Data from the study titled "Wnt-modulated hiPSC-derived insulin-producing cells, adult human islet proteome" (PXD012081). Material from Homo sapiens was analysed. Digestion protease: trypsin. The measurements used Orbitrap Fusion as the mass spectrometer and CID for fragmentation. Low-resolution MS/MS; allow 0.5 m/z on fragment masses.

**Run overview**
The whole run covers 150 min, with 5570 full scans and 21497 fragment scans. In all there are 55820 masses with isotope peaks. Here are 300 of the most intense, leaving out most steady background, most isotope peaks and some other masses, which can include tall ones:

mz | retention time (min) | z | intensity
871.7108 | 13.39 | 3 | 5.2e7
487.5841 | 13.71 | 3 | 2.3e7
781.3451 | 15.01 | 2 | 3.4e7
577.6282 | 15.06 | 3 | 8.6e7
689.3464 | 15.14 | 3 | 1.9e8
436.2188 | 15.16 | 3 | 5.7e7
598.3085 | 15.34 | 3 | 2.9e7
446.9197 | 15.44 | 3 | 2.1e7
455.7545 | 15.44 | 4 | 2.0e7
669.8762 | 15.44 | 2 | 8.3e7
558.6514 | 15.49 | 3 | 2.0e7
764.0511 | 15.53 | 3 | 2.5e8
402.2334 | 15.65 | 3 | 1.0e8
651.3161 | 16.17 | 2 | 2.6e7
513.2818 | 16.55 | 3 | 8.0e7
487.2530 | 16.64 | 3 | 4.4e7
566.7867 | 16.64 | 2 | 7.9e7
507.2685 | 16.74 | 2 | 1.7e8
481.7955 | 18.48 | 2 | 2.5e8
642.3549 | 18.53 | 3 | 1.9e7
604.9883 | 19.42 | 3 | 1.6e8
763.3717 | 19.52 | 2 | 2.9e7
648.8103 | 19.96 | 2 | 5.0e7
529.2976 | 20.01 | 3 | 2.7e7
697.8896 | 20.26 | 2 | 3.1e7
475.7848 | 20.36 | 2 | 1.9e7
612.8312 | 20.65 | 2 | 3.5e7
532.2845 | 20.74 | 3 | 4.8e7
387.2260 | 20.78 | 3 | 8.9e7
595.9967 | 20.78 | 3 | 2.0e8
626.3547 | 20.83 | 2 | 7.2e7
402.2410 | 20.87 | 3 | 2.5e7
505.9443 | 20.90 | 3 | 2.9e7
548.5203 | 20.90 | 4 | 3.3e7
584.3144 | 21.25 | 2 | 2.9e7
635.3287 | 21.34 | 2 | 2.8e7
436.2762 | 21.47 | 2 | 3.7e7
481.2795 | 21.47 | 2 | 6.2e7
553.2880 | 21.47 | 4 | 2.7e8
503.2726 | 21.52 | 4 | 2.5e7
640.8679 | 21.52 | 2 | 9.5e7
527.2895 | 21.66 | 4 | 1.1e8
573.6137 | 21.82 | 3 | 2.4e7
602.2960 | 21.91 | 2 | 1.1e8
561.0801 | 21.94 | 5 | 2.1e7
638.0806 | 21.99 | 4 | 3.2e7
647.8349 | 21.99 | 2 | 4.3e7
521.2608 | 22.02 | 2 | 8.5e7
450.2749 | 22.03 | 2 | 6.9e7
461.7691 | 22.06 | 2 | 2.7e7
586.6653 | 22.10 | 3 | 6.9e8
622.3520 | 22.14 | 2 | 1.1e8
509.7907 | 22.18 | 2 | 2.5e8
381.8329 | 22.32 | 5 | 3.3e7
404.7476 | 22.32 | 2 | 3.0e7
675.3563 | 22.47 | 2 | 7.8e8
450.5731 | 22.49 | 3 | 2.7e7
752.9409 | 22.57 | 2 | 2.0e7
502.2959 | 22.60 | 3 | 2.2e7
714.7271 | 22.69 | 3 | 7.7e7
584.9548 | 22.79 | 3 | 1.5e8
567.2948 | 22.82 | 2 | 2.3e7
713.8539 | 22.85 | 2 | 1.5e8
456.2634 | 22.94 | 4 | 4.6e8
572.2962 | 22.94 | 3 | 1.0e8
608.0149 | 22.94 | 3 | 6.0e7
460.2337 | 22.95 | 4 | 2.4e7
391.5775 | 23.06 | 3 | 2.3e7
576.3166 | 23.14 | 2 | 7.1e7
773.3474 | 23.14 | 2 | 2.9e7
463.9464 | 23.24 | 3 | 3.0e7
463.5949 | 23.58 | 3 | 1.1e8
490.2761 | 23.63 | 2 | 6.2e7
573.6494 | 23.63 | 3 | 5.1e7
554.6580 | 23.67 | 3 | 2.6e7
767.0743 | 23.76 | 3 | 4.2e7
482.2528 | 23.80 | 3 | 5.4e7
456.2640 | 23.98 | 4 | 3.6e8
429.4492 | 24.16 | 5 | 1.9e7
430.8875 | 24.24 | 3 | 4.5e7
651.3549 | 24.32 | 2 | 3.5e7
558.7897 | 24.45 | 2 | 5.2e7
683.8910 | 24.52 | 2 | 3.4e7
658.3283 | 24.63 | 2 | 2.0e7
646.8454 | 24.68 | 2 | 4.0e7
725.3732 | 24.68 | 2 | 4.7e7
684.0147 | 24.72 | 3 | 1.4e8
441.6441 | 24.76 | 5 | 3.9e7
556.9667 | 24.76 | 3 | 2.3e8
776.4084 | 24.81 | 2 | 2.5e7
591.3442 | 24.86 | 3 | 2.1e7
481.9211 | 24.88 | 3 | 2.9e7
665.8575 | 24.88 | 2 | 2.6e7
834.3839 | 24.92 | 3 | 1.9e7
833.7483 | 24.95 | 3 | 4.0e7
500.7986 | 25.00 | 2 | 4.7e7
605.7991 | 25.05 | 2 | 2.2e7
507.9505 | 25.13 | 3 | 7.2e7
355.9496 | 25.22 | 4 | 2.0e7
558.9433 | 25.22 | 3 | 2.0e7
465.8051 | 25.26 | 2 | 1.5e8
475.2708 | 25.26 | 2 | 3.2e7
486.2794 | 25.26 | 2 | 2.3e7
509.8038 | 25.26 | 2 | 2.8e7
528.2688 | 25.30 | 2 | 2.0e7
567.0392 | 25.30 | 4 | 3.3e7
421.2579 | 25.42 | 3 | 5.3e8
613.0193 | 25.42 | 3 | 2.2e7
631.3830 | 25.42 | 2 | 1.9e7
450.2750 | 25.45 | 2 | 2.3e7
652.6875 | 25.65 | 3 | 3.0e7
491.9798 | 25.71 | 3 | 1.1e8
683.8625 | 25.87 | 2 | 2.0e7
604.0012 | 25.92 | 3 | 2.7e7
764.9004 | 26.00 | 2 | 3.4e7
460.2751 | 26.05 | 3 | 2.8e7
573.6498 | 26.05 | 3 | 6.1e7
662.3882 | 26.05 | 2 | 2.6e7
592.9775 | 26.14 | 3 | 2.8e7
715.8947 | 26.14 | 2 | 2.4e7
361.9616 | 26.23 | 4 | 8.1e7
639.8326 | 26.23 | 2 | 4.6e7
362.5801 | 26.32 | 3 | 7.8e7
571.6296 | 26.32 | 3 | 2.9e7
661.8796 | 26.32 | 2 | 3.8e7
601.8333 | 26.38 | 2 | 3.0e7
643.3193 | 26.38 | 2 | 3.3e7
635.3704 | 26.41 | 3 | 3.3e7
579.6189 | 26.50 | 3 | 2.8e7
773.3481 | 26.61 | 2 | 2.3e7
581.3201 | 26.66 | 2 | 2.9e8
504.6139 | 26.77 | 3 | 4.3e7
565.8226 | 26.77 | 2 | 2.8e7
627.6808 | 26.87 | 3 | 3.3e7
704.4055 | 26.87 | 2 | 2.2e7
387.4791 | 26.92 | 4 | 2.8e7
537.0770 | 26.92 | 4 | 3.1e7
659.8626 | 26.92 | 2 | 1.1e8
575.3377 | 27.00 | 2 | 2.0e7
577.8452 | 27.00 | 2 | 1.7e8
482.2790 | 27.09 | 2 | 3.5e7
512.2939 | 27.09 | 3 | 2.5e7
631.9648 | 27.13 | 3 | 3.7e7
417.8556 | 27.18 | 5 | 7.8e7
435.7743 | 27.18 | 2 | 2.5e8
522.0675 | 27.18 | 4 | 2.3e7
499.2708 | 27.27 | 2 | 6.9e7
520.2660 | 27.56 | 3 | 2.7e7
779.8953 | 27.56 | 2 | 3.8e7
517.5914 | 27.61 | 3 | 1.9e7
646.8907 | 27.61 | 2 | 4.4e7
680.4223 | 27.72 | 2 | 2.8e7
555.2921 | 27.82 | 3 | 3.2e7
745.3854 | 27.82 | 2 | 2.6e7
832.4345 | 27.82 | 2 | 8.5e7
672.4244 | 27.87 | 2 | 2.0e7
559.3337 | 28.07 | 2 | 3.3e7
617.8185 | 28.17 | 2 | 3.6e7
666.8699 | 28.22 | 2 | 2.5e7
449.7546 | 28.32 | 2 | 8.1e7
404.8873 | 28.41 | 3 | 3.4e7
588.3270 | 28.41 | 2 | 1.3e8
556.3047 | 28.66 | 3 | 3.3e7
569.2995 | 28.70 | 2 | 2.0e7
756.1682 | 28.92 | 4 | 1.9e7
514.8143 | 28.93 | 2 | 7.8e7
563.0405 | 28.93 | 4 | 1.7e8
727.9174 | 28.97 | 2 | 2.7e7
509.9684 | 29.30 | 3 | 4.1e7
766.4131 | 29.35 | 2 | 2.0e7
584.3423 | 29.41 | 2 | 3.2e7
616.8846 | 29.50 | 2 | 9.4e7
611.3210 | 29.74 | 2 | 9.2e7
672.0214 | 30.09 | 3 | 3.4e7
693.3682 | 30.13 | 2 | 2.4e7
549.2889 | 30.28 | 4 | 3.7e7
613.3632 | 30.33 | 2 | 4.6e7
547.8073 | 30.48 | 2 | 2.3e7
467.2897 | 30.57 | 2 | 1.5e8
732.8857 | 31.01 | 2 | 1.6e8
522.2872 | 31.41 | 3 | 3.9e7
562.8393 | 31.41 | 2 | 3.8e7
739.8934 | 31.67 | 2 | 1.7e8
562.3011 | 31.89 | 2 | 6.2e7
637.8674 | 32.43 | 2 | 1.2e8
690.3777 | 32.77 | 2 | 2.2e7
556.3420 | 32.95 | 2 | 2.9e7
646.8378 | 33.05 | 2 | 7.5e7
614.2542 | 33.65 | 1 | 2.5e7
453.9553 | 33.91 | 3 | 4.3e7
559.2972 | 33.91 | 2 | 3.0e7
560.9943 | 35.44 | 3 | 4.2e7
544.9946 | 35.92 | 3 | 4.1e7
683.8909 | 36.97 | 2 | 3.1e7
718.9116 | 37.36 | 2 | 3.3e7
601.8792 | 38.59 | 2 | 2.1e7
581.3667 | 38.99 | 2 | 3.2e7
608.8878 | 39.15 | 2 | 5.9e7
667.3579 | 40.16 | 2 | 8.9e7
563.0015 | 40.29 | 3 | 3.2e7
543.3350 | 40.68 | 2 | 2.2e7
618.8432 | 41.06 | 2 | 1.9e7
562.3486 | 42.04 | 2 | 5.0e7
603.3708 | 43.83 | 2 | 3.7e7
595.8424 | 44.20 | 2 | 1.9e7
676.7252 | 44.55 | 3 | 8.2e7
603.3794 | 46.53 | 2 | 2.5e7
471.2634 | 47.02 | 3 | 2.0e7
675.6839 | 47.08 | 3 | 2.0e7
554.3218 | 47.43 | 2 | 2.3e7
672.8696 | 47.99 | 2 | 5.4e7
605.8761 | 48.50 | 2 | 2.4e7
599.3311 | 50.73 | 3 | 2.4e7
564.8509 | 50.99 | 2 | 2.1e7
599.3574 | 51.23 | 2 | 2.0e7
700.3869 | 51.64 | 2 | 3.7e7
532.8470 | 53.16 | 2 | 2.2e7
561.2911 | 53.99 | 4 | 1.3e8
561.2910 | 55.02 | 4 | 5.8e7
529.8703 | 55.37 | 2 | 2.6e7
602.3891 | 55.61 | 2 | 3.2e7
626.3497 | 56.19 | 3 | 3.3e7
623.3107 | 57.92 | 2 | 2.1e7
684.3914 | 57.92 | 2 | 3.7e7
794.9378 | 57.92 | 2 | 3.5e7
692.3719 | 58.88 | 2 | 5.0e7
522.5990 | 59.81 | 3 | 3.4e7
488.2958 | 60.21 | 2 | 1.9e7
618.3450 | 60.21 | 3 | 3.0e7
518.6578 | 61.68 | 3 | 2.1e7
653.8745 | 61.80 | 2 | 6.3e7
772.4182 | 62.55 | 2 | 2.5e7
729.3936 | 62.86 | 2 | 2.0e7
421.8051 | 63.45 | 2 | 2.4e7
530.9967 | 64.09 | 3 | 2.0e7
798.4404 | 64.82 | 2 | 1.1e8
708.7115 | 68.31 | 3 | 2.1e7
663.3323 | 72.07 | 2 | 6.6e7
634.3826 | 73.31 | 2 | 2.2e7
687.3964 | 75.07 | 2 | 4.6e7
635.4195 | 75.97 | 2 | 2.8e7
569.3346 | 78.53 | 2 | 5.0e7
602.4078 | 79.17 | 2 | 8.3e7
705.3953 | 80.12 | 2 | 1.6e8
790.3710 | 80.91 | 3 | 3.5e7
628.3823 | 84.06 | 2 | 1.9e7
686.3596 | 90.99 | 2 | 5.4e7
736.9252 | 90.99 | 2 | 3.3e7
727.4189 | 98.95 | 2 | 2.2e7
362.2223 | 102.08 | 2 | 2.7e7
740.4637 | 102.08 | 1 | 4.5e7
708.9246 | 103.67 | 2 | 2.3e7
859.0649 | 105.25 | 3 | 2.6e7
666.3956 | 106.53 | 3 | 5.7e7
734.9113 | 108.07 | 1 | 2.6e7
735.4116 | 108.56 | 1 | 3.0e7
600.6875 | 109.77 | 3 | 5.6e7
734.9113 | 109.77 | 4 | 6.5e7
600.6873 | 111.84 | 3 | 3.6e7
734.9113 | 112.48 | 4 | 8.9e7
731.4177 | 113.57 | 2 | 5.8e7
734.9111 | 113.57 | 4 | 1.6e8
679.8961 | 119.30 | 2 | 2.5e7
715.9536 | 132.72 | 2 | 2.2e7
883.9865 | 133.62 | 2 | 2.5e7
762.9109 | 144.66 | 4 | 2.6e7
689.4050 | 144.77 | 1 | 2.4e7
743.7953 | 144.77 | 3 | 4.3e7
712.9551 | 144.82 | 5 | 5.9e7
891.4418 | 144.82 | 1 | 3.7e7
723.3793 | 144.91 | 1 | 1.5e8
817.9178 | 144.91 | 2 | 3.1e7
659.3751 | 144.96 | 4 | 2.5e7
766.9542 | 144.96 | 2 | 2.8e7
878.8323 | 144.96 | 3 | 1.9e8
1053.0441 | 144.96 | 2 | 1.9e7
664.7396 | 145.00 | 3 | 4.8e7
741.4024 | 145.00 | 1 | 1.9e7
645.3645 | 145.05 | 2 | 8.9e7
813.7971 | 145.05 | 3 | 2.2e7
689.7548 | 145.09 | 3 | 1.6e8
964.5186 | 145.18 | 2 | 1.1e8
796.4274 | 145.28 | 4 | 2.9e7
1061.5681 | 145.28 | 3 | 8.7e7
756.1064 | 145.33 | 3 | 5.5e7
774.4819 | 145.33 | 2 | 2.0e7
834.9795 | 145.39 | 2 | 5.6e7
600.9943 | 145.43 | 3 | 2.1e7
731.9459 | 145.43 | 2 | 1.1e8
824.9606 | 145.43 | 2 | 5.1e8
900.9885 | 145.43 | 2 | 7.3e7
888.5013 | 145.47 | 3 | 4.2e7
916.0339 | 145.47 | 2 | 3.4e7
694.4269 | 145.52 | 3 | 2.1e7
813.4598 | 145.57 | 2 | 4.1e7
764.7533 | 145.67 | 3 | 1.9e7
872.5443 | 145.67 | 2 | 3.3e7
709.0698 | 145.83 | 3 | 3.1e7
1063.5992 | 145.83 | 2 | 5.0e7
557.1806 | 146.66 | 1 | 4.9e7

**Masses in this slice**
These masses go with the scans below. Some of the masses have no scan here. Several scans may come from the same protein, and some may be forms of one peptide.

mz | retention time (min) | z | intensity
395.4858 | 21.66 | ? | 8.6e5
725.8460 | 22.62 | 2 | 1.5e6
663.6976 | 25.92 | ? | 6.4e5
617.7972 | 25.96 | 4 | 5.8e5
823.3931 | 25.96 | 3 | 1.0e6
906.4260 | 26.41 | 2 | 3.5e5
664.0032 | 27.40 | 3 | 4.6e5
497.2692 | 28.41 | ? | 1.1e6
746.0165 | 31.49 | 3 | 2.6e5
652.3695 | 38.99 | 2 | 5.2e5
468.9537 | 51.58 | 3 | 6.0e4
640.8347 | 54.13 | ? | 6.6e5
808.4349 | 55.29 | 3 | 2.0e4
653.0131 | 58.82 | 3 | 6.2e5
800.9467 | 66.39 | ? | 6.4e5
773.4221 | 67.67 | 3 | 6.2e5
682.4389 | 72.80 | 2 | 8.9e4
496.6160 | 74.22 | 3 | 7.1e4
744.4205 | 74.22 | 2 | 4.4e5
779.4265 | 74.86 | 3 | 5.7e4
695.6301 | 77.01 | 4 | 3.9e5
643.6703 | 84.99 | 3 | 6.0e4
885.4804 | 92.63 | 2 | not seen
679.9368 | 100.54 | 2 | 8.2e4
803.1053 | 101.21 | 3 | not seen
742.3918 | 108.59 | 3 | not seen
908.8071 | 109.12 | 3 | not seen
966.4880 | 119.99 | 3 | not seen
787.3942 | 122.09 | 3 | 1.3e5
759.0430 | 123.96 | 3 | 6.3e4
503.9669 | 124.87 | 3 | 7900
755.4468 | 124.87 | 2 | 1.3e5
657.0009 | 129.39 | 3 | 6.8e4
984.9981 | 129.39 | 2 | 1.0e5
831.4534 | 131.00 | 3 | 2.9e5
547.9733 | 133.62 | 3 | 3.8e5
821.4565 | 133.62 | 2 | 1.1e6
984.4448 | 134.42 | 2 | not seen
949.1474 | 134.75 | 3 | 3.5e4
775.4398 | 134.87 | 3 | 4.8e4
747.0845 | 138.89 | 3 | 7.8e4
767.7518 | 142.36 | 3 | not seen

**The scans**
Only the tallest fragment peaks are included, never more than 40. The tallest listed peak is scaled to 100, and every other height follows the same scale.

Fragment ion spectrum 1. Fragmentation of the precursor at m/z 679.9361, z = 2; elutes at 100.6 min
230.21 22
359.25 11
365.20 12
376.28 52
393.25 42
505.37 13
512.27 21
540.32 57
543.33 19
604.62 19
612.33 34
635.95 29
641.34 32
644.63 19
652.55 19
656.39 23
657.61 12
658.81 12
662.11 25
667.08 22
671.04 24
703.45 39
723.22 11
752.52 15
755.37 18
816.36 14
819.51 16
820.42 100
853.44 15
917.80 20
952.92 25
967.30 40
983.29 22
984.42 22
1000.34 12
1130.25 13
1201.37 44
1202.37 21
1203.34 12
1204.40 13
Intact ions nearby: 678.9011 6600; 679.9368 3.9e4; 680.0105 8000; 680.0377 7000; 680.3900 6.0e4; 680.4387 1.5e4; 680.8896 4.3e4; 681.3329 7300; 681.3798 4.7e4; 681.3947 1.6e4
Peptide call: (tmt)-EALIVIDK(tmt), confident
Source protein: Transcription factor AP-2 gamma (TFAP2C, Q92754)
Ion assignments:
b1 359.25
y1 376.28
b3 543.33
b4 656.39
p-H2O 2+ 671.04
y4 703.45
b5 755.37

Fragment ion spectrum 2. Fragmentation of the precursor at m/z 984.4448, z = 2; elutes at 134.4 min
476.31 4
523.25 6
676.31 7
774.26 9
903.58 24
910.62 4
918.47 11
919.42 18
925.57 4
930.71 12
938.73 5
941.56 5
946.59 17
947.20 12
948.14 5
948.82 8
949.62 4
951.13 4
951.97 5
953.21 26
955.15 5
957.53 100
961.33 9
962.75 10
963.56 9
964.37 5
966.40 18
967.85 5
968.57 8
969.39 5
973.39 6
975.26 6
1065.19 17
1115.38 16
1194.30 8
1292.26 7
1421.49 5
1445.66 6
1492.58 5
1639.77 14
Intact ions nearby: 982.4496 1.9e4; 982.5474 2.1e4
Peptide call: (tmt)-VFAEC(cam)NDESFW(diox)FR, fairly confident
Source protein: OCIA domain-containing protein 1 (OCIAD1, Q9NX40)
Ion assignments:
b2 476.31
y3-NH3 523.25
b4 676.31
y5 774.26
y6 903.58
p-H2O 2+ 975.26
b7 1065.19
y8-NH3 1115.38
b8 1194.30
y9 1292.26
y10 1421.49
y11 1492.58
y12 1639.77

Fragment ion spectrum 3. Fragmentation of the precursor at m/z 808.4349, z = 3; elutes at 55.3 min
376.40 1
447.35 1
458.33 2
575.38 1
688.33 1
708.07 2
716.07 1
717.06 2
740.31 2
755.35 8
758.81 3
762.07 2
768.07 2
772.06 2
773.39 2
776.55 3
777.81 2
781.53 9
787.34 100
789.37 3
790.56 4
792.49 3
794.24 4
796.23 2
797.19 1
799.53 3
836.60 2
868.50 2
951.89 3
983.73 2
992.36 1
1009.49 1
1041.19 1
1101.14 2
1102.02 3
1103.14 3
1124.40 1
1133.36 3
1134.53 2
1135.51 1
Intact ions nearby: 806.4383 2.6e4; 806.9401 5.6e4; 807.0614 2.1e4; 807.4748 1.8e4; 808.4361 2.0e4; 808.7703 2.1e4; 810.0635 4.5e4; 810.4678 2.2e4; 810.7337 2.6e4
Peptide call: (tmt)-IDEM(ox)EEK(tmt)EQELQAK(tmt), fairly confident
Source protein: Sarcolemmal membrane-associated protein (SLMAP, Q14BN4)
Ion assignments:
y5-H2O 799.53
b10 2+ 868.50
y12 2+ 983.73

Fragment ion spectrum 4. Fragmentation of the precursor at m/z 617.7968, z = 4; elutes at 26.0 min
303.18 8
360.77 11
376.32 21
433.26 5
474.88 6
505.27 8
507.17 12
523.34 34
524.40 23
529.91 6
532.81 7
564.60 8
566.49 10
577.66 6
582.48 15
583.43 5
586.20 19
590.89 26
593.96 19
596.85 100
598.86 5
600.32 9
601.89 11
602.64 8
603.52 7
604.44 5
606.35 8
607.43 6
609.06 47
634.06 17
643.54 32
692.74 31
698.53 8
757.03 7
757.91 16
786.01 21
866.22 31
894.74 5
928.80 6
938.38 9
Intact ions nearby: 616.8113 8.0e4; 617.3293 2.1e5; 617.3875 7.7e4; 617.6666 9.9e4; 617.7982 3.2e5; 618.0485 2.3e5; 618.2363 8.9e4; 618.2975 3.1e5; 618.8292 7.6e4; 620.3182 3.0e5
Peptide call: (tmt)-K(tmt)SQDFC(cam)C(cam)EGC(cam)GSAM(ox)K(tmt), confident
Source protein: Ubiquitin-conjugating enzyme E2 J1 (UBE2J1, Q9Y385)
Ion assignments:
y1 376.32
y2-H2O 505.27
y2 523.34
b5 2+ 532.81
b7 2+ 692.74
b9 2+ 786.01
b10 2+ 866.22
b11 2+ 894.74
b12 2+ or y7-NH3 938.38

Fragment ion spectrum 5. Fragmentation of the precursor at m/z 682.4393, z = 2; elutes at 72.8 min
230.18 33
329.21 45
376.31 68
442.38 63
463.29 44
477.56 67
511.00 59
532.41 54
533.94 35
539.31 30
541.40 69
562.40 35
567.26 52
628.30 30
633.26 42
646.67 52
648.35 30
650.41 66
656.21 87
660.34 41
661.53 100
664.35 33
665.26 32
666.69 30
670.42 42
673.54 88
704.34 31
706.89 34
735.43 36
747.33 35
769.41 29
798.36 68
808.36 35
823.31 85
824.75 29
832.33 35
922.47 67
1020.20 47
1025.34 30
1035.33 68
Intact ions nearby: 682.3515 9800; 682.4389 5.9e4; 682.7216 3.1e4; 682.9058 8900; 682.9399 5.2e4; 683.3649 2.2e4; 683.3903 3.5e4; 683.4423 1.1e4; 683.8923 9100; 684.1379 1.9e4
Peptide call: (tmt)-VLVYQGVK(tmt), confident
Source protein: E3 ubiquitin-protein ligase SHPRH (SHPRH, Q149N8)
Ion assignments:
b1 329.21
y1 376.31
b2 442.38
y3 532.41
b3 541.40
y4 660.34
p-H2O 2+ 673.54
b4 704.34
y5 823.31
b5 832.33
y6 922.47
y7 1035.33

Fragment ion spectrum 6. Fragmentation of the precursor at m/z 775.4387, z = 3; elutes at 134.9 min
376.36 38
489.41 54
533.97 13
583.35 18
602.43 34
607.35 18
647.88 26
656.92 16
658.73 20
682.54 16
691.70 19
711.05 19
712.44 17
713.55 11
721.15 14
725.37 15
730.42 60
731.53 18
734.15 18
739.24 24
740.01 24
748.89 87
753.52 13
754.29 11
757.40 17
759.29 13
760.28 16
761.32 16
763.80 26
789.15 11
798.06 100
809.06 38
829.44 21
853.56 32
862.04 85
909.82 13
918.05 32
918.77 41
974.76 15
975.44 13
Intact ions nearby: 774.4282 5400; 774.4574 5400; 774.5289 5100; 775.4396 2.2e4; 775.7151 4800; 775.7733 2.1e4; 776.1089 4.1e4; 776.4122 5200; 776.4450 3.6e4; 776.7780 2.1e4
Peptide call: (tmt)-LLQHEWEESNVQILK(tmt), confident
Source protein: Zinc finger C3H1 domain-containing protein (ZFC3H1, O60293)
Ion assignments:
y1 376.36
y2 489.41
b7 2+ 583.35
y3 602.43
b8 2+ 647.88
b9-H2O 2+ 682.54
b9 2+ 691.70
y4-H2O 712.44
y4 730.42
y4 isotope 731.53
b11 2+ 798.06
y5 829.44
b12 2+ 862.04
b13 2+ 918.77
b14 2+ 975.44

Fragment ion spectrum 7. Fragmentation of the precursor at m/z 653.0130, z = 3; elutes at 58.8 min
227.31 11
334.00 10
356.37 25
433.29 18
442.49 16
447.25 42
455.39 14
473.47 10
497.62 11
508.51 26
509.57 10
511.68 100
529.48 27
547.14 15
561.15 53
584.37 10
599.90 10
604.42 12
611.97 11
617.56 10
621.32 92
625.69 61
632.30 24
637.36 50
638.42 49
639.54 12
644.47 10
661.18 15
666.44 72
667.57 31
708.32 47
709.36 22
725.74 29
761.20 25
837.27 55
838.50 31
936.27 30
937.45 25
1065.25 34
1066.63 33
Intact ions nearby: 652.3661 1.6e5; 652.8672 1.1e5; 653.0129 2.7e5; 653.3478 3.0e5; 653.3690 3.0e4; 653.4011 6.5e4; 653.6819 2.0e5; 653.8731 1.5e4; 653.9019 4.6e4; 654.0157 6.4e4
Peptide call: (tmt)-VLSHPEEVEAEAVYR, confident
Source protein: Dihydropyrimidinase-related protein 4 (DPYSL4, O14531)
Ion assignments:
b4 2+ 334.00
b2 442.49
b6 2+ 447.25
y4 508.51
y4 isotope 509.57
b7 2+ 511.68
b3 529.48
b8 2+ 561.15
b9 2+ 625.69
y5 637.36
b10 2+ 661.18
b4 666.44
b4 isotope 667.57
y6 708.32
y6 isotope 709.36
b11 2+ 725.74
b12 2+ 761.20
y7 837.27
y8 936.27

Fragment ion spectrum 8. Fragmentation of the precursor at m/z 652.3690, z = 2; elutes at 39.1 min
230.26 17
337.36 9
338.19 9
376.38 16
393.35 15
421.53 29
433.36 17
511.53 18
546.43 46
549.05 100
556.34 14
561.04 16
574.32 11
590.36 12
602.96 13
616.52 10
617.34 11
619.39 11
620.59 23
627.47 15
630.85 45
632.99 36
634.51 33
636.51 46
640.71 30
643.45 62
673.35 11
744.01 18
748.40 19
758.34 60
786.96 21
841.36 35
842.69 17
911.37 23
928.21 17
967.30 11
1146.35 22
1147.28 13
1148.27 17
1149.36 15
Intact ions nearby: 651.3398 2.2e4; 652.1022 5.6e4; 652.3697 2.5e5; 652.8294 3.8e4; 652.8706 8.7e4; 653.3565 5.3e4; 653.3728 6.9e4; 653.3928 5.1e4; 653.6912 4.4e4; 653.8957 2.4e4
Peptide call: (tmt)-YYSDIGK(tmt), confident
Source protein: Plexin-A4 (PLXNA4, Q9HCM2)
Ion assignments:
y1 376.38
b1 393.35
y2 433.36
y3 546.43
b2 556.34
y5 748.40
b4 758.34
y6 911.37

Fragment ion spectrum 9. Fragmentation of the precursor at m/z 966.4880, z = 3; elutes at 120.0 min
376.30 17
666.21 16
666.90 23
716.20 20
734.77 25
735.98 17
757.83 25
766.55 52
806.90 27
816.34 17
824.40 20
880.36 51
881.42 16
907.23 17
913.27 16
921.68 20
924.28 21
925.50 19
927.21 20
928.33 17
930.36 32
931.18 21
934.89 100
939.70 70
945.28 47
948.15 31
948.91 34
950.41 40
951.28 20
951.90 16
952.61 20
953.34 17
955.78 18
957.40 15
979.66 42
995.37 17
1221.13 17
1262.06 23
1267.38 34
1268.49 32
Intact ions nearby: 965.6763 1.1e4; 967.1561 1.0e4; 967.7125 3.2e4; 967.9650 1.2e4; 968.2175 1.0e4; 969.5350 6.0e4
Peptide call: (tmt)-RVPDSC(cam)C(cam)INVTVGC(cam)GINFNEK(tmt), leaning
Source protein: CD63 antigen (CD63, P08962), if the peptide is right
Ion assignments:
y1 376.30
b9 2+ 666.21
b10 2+ 716.20
y11 2+ 734.77
b11-NH3 2+ or b11-H2O 2+ 757.83
b11 2+ or y4 766.55
b12-H2O 2+ 806.90
b12 2+ 816.34
y5 880.36
y5 isotope 881.42
b14 2+ 924.28
b15 2+ 953.34
b20 2+ 1262.06
y9 1267.38
y9 isotope 1268.49

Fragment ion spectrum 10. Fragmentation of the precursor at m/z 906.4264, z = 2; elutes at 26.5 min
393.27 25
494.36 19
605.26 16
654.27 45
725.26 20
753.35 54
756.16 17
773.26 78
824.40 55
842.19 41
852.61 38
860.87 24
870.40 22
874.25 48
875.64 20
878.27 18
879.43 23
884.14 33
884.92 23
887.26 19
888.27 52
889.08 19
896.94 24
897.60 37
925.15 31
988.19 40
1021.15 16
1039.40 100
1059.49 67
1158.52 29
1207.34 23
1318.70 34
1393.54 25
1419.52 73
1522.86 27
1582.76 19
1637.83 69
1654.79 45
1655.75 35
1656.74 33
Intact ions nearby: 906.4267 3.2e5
Peptide call: (tmt)-YTC(cam)VATNPAGEEDR, confident
Source protein: Hemicentin-1 (HMCN1, Q96RW7)
Ion assignments:
b1 393.27
b2 494.36
y5 605.26
b3 654.27
a4 725.26
b4 753.35
y7-NH3 756.16
y7 773.26
b5 824.40
y8-NH3 870.40
y8 887.26
p-H2O 2+ 897.60
b6 925.15
y9 988.19
b7 1039.40
y10 1059.49
y11 1158.52
b9 1207.34
y12 1318.70
b11 1393.54
y13 1419.52
b12 1522.86
b13 1637.83

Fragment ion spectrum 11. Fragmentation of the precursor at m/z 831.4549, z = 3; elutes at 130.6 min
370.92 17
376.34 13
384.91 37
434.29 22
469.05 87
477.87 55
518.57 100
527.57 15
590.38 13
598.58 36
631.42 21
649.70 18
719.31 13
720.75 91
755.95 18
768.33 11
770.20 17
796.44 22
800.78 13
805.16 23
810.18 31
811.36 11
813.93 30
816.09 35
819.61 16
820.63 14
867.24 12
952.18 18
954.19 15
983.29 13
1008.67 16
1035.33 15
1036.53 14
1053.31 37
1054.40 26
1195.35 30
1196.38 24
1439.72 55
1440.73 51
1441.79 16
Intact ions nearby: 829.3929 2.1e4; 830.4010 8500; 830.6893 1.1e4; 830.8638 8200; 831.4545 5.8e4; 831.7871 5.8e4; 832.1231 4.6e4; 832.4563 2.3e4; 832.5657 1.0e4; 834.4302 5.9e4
Peptide call: (tmt)-VTGSGHVSVPFPDTYEITK(tmt), confident
Source protein: Signal peptidase complex subunit 3 (SPCS3, P61009)
Ion assignments:
y1 376.34
b6 2+ 384.91
b7 2+ 434.29
b8 2+ 477.87
b9 2+ 527.57
y3 590.38
y8 2+ 598.58
b5 631.42
b11 2+ 649.70
y4 719.31
y10 2+ 720.75
b6 768.33
y11 2+ 770.20
y12 2+ 813.93
b7 867.24
b16 2+ 952.18
b8 954.19
y6 983.29
b17 2+ 1008.67
b9 1053.31
b9 isotope 1054.40
y8 1195.35
y8 isotope 1196.38
y10 1439.72
y10 isotope 1440.73

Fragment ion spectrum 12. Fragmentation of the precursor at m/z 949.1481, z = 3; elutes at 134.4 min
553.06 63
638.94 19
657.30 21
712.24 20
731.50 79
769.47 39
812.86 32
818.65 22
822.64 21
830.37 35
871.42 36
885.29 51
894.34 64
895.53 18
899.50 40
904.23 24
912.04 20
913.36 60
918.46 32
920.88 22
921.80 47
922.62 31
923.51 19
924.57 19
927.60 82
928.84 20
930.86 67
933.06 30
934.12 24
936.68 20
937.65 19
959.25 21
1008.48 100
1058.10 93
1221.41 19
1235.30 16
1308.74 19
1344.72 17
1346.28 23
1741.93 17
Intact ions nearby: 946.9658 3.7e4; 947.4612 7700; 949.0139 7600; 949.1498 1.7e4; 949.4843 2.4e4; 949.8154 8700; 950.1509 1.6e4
Peptide call: (tmt)-LC(cam)K(tmt)EDTAFNSYVEVPIGC(cam)ER, confident
Source protein: Plexin-A4 (PLXNA4, Q9HCM2)
Ion assignments:
b5 2+ 553.06
b7 2+ 638.94
y12 2+ or b8 2+ 712.24
y6 731.50
b9 2+ 769.47
b10 2+ 812.86
y7 830.37
y15 2+ 871.42
b11 2+ 894.34
y8 959.25
b13 2+ 1008.48
b14 2+ 1058.10
y10 1221.41
y11 1308.74
y15 1741.93

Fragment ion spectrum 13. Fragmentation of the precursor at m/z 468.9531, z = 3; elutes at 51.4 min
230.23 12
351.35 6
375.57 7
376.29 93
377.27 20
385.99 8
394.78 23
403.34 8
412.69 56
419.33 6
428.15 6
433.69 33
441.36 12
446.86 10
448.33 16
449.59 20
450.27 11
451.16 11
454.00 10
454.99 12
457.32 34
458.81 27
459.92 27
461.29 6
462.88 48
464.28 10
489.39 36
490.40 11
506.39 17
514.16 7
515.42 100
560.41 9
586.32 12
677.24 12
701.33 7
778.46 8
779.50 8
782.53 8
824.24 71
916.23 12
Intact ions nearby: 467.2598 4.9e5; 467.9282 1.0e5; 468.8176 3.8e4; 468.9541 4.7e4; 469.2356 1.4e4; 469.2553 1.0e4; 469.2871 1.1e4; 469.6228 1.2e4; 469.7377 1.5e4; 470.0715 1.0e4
Peptide call: (tmt)-SLGVDSQIK(tmt), confident
Source protein: Phospholipase A-2-activating protein (PLAA, Q9Y263)
Ion assignments:
b5 2+ 351.35
y1 376.29
y1 isotope 377.27
b6-H2O 2+ 385.99
b6 2+ 394.78
b7 2+ 458.81
p-H2O 3+ 462.88
y2 489.39
y2 isotope 490.40
b8-H2O 2+ 506.39
b8 2+ 515.42
b4 586.32
b5 701.33

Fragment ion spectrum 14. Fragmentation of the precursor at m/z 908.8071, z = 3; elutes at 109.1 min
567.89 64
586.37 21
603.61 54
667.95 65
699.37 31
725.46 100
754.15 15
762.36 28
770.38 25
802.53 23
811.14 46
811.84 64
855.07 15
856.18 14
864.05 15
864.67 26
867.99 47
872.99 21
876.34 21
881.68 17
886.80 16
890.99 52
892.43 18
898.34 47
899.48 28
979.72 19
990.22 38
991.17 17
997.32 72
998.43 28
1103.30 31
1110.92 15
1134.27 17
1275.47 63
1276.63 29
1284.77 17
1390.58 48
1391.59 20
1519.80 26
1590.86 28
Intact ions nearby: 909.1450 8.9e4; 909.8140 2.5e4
Peptide call: (tmt)-DLGALAQVHAEN(deam)GDIVEEEQK(tmt), confident
Source protein: Dihydropyrimidinase-related protein 4 (DPYSL4, O14531)
Ion assignments:
b9 2+ 567.89
b4 586.37
b10 2+ 603.61
b11 2+ 667.95
b5 699.37
b12 2+ 725.46
b13 2+ 754.15
y4 762.36
b6 770.38
b14-H2O 2+ 802.53
b14 2+ 811.84
y13 2+ 864.67
b15 2+ 867.99
b7 898.34
b7 isotope 899.48
y6 990.22
y6 isotope 991.17
b8 997.32
b8 isotope 998.43
y7 1103.30
b19 2+ 1110.92
y19 2+ or b9 1134.27
y9 1275.47
y9 isotope 1276.63
y10 1390.58
y10 isotope 1391.59
y11 1519.80
y12 1590.86

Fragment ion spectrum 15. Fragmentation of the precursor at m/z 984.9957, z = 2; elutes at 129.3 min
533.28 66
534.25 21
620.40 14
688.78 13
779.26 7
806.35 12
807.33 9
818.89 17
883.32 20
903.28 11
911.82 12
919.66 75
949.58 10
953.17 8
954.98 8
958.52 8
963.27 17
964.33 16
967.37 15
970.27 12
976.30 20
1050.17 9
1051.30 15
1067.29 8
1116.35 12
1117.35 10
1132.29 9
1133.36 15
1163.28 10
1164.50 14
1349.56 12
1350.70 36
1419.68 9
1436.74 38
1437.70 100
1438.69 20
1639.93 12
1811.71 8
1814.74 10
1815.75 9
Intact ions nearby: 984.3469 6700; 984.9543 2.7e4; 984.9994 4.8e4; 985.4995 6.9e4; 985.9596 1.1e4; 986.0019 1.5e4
Peptide call: (tmt)-TSDSPWFLSGSETLGR, fairly confident
Source protein: E3 ubiquitin-protein ligase UBR5 (UBR5, O95071)
Ion assignments:
b3 533.28
b3 isotope 534.25
b4 620.40
y8 806.35
b6 903.28
y9 919.66
p-H2O 2+ 976.30
y12 1349.56
y13-NH3 1419.68
y13 1436.74

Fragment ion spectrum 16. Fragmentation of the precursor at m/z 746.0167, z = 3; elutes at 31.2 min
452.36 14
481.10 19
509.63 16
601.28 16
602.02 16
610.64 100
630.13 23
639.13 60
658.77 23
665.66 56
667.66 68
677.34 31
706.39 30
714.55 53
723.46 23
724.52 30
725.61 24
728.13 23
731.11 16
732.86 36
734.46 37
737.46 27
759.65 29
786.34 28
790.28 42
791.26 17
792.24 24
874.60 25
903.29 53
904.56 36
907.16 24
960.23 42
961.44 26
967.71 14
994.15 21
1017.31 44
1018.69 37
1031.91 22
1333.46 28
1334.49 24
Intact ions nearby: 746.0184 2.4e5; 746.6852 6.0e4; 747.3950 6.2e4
Peptide call: (tmt)-GADGM(ox)ILGGPQSDSDTDAQR, fairly confident
Source protein: ATPase family gene 2 protein homolog A (AFG2A, Q8NB90)
Ion assignments:
y11-H2O 2+ 601.28
y11 2+ 610.64
y12 2+ 639.13
b12 2+ 665.66
y13 2+ 667.66
b5 677.34
b6 790.28
b6 isotope 791.26
y7 792.24
b16 2+ 874.60
b7 903.29
y8 907.16
b8 960.23
b18 2+ 967.71
y9 994.15
b9 1017.31
b19 2+ 1031.91
y13 1333.46
y13 isotope 1334.49

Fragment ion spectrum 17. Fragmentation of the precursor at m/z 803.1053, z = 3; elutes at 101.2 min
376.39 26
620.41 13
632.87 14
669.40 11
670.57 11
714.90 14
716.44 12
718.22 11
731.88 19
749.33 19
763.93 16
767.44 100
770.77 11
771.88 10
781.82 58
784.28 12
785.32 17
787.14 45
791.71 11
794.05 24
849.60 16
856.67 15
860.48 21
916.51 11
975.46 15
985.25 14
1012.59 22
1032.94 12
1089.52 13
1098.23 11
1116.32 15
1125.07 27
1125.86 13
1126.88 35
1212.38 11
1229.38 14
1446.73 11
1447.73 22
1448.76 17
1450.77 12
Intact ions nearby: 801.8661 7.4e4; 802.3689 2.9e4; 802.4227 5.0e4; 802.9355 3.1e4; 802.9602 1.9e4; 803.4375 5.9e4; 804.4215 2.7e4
Peptide call: (tmt)-IDEMEEK(tmt)EQELQAK(tmt), confident
Source protein: Sarcolemmal membrane-associated protein (SLMAP, Q14BN4)
Ion assignments:
y1 376.39
y8 2+ 716.44
b4 718.22
b8 2+ 731.88
b9-H2O 2+ 787.14
b10 2+ 860.48
y12 2+ 975.46
y13 2+ 1032.94

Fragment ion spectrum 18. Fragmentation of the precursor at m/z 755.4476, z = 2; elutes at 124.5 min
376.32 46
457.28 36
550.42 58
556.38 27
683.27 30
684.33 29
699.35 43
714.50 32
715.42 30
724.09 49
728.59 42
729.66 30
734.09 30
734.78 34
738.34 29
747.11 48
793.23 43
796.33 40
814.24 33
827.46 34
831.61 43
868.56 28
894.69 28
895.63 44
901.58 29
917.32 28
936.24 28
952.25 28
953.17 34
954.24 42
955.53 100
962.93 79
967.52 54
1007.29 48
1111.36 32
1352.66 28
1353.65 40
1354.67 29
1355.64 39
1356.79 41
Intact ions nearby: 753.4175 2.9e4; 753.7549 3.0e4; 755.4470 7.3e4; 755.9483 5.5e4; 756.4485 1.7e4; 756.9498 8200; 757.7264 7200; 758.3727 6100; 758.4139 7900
Peptide call: (tmt)-GLGVSALC(cam)FK(tmt), confident
Source protein: tRNA (34-2'-O)-methyltransferase regulator WDR6 (WDR6, Q9NNW5)
Ion assignments:
y1 376.32
b3 457.28
b4 556.38
y3 683.27
b6 714.50
y4 796.33
b7 827.46
y6 954.24

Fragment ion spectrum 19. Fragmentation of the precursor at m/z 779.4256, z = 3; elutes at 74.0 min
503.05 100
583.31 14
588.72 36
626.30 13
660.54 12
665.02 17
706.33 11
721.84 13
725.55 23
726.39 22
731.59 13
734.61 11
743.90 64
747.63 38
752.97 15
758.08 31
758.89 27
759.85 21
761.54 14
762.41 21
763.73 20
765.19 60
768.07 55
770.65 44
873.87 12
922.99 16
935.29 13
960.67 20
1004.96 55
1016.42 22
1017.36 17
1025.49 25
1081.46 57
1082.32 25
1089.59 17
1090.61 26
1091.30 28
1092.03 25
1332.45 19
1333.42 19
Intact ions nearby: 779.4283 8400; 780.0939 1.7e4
Peptide call: (tmt)-VYVGNLGNNGN(deam)K(tmt)TELER, leaning; or (tmt)-VYVGNLGNN(deam)GNK(tmt)TELER, doubtful
The peaks do not settle the modification site.
Source protein: Serine/arginine-rich splicing factor 3 (SRSF3, P84103)
Ion assignments, taking the likeliest candidate:
y6 2+ 503.05
y8 2+ 588.72
y11 2+ 731.59
b5 762.41
y14 2+ 873.87
y15 2+ 922.99
b14 2+ 960.67
y16 2+ 1004.96
b16 2+ 1081.46

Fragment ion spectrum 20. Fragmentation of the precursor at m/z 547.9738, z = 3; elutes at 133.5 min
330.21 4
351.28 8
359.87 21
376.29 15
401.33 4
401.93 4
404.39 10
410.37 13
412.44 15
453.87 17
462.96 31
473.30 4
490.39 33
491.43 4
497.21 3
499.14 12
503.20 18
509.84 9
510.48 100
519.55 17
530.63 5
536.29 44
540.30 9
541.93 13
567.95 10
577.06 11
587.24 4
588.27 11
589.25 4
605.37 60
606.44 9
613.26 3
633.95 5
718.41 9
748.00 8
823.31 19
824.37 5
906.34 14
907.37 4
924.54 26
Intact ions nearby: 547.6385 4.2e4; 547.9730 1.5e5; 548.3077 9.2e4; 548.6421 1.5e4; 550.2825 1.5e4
Peptide call: (tmt)-FYPWTIDNK(tmt), confident
Source protein: Alpha- and gamma-adaptin-binding protein p34 (AAGAB, Q6PD74)
Ion assignments:
y4 2+ 359.87
y1 376.29
y5-H2O 2+ 401.33
y5 2+ 410.37
b4 2+ 412.44
b5-H2O 2+ 453.87
b5 2+ 462.96
y2-NH3 473.30
y2 490.39
y2 isotope 491.43
y6 2+ 503.20
b6-H2O 2+ 510.48
b6 2+ 519.55
b2 540.30
b7-H2O 2+ 567.95
b7 2+ 577.06
y3-NH3 588.27
y3-NH3 isotope 589.25
y3 605.37
y3 isotope 606.44
y4 718.41
b4 823.31
b4 isotope 824.37
b5 924.54

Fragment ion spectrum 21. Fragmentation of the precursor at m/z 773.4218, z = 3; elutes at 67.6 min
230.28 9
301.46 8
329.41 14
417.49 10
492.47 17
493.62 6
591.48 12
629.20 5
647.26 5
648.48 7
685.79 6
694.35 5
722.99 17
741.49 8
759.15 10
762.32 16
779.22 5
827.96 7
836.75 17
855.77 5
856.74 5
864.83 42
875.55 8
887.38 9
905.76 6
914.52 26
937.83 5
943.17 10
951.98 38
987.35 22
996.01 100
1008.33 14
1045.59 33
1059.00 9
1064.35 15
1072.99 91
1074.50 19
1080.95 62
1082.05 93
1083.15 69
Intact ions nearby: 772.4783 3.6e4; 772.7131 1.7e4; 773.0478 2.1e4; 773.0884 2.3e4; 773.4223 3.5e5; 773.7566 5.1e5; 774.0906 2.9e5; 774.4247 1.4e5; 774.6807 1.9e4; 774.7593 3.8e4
Peptide call: (tmt)-VYVGNLGNNGN(-nh3)K(tmt)TELER, doubtful; or (tmt)-VYVGNLGN(-nh3)NGNK(tmt)TELER, doubtful; or (tmt)-VYVGNLGNN(-nh3)GNK(tmt)TELER, doubtful
The peaks do not settle the modification site.
Source protein: Serine/arginine-rich splicing factor 3 (SRSF3, P84103), if the peptide is right
Ion assignments, taking the likeliest candidate:
a1 301.46
b1 329.41
y3 417.49
b2 492.47
b2 isotope 493.62
b3 591.48
b4 648.48
y10 2+ 694.35
y12 2+ 779.22
b12 2+ 836.75
y14-H2O 2+ 855.77
y14 2+ 864.83
b6 875.55
b13 2+ 887.38
b14 2+ 951.98
y16 2+ 996.01
b15 2+ 1008.33
b16 2+ 1072.99

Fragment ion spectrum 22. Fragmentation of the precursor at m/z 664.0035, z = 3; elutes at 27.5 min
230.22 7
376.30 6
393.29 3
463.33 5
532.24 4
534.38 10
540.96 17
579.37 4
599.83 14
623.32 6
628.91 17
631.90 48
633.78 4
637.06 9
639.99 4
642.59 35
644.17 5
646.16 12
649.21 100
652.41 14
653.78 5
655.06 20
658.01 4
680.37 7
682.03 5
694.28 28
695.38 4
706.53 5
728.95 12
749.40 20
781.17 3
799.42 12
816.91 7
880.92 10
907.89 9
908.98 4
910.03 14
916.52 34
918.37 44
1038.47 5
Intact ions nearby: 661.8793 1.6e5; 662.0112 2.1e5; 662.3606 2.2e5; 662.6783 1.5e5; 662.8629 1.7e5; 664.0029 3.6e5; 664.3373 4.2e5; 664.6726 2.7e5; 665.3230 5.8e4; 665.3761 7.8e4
Peptide call: (tmt)-YGEDSEQFRDASK(tmt), confident
Source protein: Renin receptor (ATP6AP2, O75787)
Ion assignments:
y1 376.30
b1 393.29
y2 463.33
y3 534.38
y7 2+ 540.96
b3 579.37
y9-H2O 2+ 639.99
y4 649.21
p-H2O 3+ 658.01
b4 694.28
b4 isotope 695.38
y10 2+ 706.53
b10 2+ 728.95
b5 781.17
b7 1038.47

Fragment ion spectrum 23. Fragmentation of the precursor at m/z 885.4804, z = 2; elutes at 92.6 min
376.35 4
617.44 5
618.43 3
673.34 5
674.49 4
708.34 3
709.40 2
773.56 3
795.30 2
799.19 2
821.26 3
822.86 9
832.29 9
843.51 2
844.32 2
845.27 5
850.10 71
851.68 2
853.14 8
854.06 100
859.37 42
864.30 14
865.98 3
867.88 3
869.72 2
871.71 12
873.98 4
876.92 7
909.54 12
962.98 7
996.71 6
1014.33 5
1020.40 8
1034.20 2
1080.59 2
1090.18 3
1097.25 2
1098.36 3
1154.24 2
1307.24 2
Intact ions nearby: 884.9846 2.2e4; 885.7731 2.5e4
Peptide call: (tmt)-QSIDFM(ox)ADLQK(tmt), fairly confident
Source protein: Bromodomain-containing protein 7 (BRD7, Q9NPI1)
Ion assignments:
y1 376.35
y3 617.44
b4 673.34
b7-H2O 1020.40
y7-NH3 1080.59

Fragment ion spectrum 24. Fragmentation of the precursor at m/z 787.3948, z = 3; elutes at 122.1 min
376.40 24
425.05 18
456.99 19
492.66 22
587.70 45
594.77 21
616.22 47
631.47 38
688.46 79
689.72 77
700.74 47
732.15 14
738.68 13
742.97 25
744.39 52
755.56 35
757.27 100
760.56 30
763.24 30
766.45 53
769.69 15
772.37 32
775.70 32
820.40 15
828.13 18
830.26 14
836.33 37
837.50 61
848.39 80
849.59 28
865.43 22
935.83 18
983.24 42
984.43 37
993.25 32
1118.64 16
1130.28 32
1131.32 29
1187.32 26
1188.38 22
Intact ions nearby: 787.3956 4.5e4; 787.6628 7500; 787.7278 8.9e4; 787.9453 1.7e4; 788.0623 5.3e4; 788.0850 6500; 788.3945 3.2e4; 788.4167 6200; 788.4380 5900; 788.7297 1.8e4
Peptide call: (tmt)-SEYNIM(ox)FGPDIC(cam)GPGTK(tmt), confident
Source protein: Calreticulin (CALR, P27797)
Ion assignments:
y1 376.40
y9 2+ 587.70
b8 2+ 594.77
y10 2+ 616.22
y4 631.47
y5 688.46
y11 2+ 689.72
b10 2+ 700.74
b11 2+ 757.27
y12 2+ 763.24
y6-H2O 830.26
b5 836.33
y6 848.39
y6 isotope 849.59
b13 2+ 865.43
b6 983.24
b16 2+ 993.25
b7 1130.28
b7 isotope 1131.32
b8 1187.32
b8 isotope 1188.38

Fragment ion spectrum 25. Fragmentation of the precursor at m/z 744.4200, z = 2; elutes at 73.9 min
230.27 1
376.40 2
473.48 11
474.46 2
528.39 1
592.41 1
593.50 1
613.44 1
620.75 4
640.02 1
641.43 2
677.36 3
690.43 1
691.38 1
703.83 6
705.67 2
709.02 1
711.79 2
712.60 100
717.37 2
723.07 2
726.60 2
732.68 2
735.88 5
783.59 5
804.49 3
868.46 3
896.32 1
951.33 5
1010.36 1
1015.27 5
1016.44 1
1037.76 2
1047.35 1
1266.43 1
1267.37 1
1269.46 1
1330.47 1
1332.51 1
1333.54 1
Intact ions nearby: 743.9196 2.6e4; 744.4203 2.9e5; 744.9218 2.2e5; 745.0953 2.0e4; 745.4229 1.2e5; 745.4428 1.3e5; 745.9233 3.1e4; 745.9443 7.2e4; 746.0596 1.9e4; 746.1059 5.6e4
Peptide call: (tmt)-TM(ox)NIYFPK(tmt), confident
Source protein: Phospholipase A-2-activating protein (PLAA, Q9Y263)
Ion assignments:
y1 376.40
y2 473.48
y2 isotope 474.46
y3 620.75
a4 677.36
b4 705.67
y4 783.59
b5 868.46

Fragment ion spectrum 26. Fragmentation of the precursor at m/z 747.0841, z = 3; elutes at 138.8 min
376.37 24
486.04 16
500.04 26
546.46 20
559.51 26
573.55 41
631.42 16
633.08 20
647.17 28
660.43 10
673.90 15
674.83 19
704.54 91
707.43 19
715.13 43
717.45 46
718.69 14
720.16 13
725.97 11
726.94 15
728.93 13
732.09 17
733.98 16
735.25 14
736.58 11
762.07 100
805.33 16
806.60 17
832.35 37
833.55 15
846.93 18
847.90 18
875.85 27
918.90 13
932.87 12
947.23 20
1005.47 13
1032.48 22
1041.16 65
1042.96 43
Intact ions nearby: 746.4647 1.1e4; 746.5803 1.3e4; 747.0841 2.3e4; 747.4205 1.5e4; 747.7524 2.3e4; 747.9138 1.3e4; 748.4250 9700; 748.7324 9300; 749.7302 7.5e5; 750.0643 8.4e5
Peptide call: (tmt)-TK(tmt)YFFFDDGNGLK(tmt), confident
Source protein: Signal peptidase complex subunit 3 (SPCS3, P61009)
Ion assignments:
y1 376.37
b4 2+ 500.04
y3 546.46
b5 2+ 573.55
b6 2+ 647.17
y4 660.43
b7 2+ 704.54
y5 717.45
b8 2+ 762.07
y6 832.35
b11 2+ 875.85
b12 2+ 932.87

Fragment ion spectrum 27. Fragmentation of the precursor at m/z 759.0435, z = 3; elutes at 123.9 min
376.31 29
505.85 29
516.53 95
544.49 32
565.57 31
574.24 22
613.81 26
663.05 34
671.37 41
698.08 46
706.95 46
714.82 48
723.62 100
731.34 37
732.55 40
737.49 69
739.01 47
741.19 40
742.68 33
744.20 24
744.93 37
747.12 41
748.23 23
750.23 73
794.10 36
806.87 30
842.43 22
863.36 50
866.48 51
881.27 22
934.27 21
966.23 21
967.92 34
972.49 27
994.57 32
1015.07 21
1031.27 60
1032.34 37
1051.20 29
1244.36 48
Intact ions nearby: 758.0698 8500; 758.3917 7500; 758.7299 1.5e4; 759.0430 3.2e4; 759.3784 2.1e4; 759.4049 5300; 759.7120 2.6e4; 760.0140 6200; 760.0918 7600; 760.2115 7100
Peptide call: (tmt)-SQM(ox)TTSFTDPAISM(ox)DLLR, confident
Source protein: Deoxynucleotidyltransferase terminal-interacting protein 1 (DNTTIP1, Q9H147)
Ion assignments:
y9 2+ 516.53
y10 2+ or b3-H2O 574.24
b9-H2O 2+ 613.81
y5 663.05
b10 2+ 671.37
b11 2+ 706.95
y13 2+ 741.19
y6 750.23
b5 794.10
b13 2+ 806.87
y15 2+ 842.43
y7 863.36
b6 881.27
y8 934.27
b16 2+ 994.57
y9 1031.27
y9 isotope 1032.34
b17 2+ 1051.20
b9 1244.36

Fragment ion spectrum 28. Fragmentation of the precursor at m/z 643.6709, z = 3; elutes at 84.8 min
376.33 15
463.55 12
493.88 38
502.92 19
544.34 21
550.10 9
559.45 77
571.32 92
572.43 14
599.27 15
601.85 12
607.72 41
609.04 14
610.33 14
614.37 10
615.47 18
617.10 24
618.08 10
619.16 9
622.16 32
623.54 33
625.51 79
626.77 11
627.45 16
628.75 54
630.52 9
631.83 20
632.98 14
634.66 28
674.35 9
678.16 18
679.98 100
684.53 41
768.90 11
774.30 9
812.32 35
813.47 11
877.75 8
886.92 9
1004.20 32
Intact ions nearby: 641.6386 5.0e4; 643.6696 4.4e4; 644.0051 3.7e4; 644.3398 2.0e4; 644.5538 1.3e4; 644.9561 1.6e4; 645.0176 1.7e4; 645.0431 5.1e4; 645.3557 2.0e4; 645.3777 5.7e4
Peptide call: (tmt)-TPEGC(cam)TEIQLPAEVR, fairly confident
Source protein: E3 ubiquitin-protein ligase E3D (UBE3D, Q7Z6J8)
Ion assignments:
y8 2+ 463.55
b7-H2O 2+ 493.88
b7 2+ 502.92
b8 2+ 559.45
y5 571.32
y5 isotope 572.43
b4 614.37
b9 2+ 623.54
b10 2+ 679.98
y6 684.53
b5 774.30
y7 812.32
y7 isotope 813.47
b14 2+ 877.75

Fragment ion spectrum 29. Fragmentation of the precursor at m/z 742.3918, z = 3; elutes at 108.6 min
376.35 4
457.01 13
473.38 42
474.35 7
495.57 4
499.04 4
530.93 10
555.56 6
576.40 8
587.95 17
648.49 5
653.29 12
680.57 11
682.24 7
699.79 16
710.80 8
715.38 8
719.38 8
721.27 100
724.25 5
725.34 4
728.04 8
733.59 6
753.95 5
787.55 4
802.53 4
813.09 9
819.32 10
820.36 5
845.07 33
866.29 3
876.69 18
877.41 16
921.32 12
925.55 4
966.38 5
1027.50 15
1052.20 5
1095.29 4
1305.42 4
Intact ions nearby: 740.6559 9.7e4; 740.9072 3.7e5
Peptide call: (tmt)-RM(ox)NTLQAIWM(ox)MDPK(tmt), confident
Source protein: Heat shock protein 75 kDa, mitochondrial (TRAP1, Q12931)
Ion assignments:
y1 376.35
y2 473.38
y2 isotope 474.35
b7 2+ 530.93
b9 2+ 680.57
y4 719.38
b10 2+ 753.95
b11 2+ 819.32
y5 866.29
b12 2+ 876.69
b13 2+ 925.55

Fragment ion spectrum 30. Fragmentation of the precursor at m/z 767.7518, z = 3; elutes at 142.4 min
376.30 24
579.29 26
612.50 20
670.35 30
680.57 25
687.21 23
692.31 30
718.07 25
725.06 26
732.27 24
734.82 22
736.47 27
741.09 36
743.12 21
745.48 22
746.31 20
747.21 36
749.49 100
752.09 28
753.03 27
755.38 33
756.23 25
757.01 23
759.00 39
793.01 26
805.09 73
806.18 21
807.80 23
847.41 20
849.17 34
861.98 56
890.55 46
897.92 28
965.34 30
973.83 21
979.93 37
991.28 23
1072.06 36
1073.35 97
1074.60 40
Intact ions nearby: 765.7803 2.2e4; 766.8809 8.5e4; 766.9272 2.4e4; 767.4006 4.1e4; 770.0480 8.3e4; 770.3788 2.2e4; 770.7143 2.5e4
Peptide call: (tmt)-LSTRPPPNMIC(cam)LLGPSYR, confident
Source protein: Bromodomain-containing protein 7 (BRD7, Q9NPI1)
Ion assignments:
y5 579.29
b9 2+ 612.50
b4 687.21
y6 692.31
y7 or b12 2+ 805.09
y14 2+ 807.80
b13 2+ 861.98
b14 2+ 890.55
y8 965.34
y17 2+ 979.93

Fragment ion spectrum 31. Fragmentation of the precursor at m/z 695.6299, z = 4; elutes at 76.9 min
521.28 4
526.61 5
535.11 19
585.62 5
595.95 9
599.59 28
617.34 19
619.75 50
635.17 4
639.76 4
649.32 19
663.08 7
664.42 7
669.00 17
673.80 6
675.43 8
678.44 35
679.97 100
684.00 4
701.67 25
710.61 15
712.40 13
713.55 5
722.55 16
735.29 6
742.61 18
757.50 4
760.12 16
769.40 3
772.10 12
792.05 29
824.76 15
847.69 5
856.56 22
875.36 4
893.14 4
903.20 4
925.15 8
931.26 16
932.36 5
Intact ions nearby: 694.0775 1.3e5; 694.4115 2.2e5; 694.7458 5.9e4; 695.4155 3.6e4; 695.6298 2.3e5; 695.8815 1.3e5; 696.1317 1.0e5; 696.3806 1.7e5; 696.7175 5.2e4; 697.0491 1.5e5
Peptide call: (tmt)-GLYDGPVHEVM(ox)VPAK(tmt)PGSGAPAR, fairly confident
Source protein: Dihydropyrimidinase-related protein 4 (DPYSL4, O14531)
Ion assignments:
b9 2+ 599.59
y16 3+ 617.34
y11 2+ 619.75
y12 2+ 669.00
b4 678.44
y19 3+ 701.67
y8 712.40
y8 isotope 713.55
b11 2+ or b16 3+ 722.55
b5 735.29
y13 2+ 742.61
b12 2+ 772.10
y14 2+ 792.05
y16 2+ 925.15

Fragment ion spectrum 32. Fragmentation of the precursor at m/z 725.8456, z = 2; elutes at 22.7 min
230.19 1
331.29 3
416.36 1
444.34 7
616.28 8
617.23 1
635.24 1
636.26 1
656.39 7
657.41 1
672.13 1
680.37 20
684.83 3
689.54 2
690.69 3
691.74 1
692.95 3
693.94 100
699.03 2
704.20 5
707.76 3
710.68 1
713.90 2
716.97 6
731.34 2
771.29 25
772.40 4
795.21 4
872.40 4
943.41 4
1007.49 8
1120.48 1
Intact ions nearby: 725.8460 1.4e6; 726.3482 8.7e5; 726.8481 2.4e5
Peptide call: (tmt)-TIPDDTPM(ox)C(cam)R, confident
Source protein: Rapamycin-insensitive companion of mTOR (RICTOR, Q6R327)
Ion assignments:
b1 331.29
a2 416.36
b2 444.34
b4 656.39
b4 isotope 657.41
y5 680.37
p-H2O 2+ 716.97
b5 771.29
b5 isotope 772.40
y6 795.21
b6 872.40
y8 1007.49

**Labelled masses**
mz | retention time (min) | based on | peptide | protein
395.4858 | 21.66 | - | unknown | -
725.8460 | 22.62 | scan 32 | (tmt)-TIPDDTPM(ox)C(cam)R | RICTOR
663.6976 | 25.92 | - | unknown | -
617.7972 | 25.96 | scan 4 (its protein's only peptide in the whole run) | (tmt)-K(tmt)SQDFC(cam)C(cam)EGC(cam)GSAM(ox)K(tmt) | UBE2J1 (rests on one peptide)
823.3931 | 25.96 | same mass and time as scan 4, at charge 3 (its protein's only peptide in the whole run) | (tmt)-K(tmt)SQDFC(cam)C(cam)EGC(cam)GSAM(ox)K(tmt) | UBE2J1 (rests on one peptide)
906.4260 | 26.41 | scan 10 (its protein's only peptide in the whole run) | (tmt)-YTC(cam)VATNPAGEEDR | HMCN1 (rests on one peptide)
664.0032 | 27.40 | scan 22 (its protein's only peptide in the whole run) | (tmt)-YGEDSEQFRDASK(tmt) | ATP6AP2 (rests on one peptide)
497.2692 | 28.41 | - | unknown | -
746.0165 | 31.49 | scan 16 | (tmt)-GADGM(ox)ILGGPQSDSDTDAQR | AFG2A
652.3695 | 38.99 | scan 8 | (tmt)-YYSDIGK(tmt) | PLXNA4
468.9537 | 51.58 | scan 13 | (tmt)-SLGVDSQIK(tmt) | PLAA
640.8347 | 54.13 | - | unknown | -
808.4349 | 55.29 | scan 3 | (tmt)-IDEM(ox)EEK(tmt)EQELQAK(tmt) | SLMAP
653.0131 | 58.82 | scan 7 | (tmt)-VLSHPEEVEAEAVYR | DPYSL4
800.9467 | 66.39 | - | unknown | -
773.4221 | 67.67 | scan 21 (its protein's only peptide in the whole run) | (tmt)-VYVGNLGNNGN(-nh3)K(tmt)TELER (only a guess) | SRSF3, if the peptide is right (rests on one peptide)
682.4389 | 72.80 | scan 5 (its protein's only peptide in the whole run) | (tmt)-VLVYQGVK(tmt) | SHPRH (rests on one peptide)
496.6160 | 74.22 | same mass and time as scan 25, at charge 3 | (tmt)-TM(ox)NIYFPK(tmt) | PLAA
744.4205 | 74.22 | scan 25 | (tmt)-TM(ox)NIYFPK(tmt) | PLAA
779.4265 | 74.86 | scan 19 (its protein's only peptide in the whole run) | (tmt)-VYVGNLGNNGN(deam)K(tmt)TELER (site uncertain) | SRSF3 (rests on one peptide)
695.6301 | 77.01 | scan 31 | (tmt)-GLYDGPVHEVM(ox)VPAK(tmt)PGSGAPAR | DPYSL4
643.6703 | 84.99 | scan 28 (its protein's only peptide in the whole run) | (tmt)-TPEGC(cam)TEIQLPAEVR | UBE3D (rests on one peptide)
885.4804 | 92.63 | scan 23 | (tmt)-QSIDFM(ox)ADLQK(tmt) | BRD7
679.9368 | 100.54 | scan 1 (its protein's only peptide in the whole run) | (tmt)-EALIVIDK(tmt) | TFAP2C (rests on one peptide)
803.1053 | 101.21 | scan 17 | (tmt)-IDEMEEK(tmt)EQELQAK(tmt) | SLMAP
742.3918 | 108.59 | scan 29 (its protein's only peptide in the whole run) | (tmt)-RM(ox)NTLQAIWM(ox)MDPK(tmt) | TRAP1 (rests on one peptide)
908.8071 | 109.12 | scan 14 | (tmt)-DLGALAQVHAEN(deam)GDIVEEEQK(tmt) | DPYSL4
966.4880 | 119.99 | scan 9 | (tmt)-RVPDSC(cam)C(cam)INVTVGC(cam)GINFNEK(tmt) (uncertain) | CD63, if the peptide is right
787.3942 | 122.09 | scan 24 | (tmt)-SEYNIM(ox)FGPDIC(cam)GPGTK(tmt) | CALR
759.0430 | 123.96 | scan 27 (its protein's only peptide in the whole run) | (tmt)-SQM(ox)TTSFTDPAISM(ox)DLLR | DNTTIP1 (rests on one peptide)
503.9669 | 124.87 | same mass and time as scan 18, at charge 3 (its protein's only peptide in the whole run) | (tmt)-GLGVSALC(cam)FK(tmt) | WDR6 (rests on one peptide)
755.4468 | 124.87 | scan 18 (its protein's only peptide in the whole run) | (tmt)-GLGVSALC(cam)FK(tmt) | WDR6 (rests on one peptide)
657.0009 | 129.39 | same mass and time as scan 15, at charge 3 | (tmt)-TSDSPWFLSGSETLGR | UBR5
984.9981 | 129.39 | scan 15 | (tmt)-TSDSPWFLSGSETLGR | UBR5
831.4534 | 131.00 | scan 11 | (tmt)-VTGSGHVSVPFPDTYEITK(tmt) | SPCS3
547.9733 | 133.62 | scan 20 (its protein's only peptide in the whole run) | (tmt)-FYPWTIDNK(tmt) | AAGAB (rests on one peptide)
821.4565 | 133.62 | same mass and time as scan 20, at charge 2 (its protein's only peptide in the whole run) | (tmt)-FYPWTIDNK(tmt) | AAGAB (rests on one peptide)
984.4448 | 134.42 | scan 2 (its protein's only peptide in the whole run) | (tmt)-VFAEC(cam)NDESFW(diox)FR | OCIAD1 (rests on one peptide)
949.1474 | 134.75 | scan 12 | (tmt)-LC(cam)K(tmt)EDTAFNSYVEVPIGC(cam)ER | PLXNA4
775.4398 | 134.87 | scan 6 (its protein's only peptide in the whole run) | (tmt)-LLQHEWEESNVQILK(tmt) | ZFC3H1 (rests on one peptide)
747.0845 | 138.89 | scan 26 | (tmt)-TK(tmt)YFFFDDGNGLK(tmt) | SPCS3
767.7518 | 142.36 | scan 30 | (tmt)-LSTRPPPNMIC(cam)LLGPSYR | BRD7

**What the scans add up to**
- Scans 7, 14 and 31: 3 peptides of Dihydropyrimidinase-related protein 4 (DPYSL4, O14531). These scans cover residues 190-210, 224-238 and 497-519 of its 572 residues.
- Scans 8 and 12: 2 peptides of Plexin-A4 (PLXNA4, Q9HCM2). These scans cover residues 283-302 and 1814-1820 of its 1894 residues.
- Scans 11 and 26: 2 peptides of Signal peptidase complex subunit 3 (SPCS3, P61009). These scans cover residues 125-137 and 160-178 of its 180 residues.
- Scans 13 and 25: 2 peptides of Phospholipase A-2-activating protein (PLAA, Q9Y263). These scans cover residues 530-537 and 765-773 of its 795 residues.
- Scans 23 and 30: 2 peptides of Bromodomain-containing protein 7 (BRD7, Q9NPI1). These scans cover residues 242-252 and 564-581 of its 651 residues.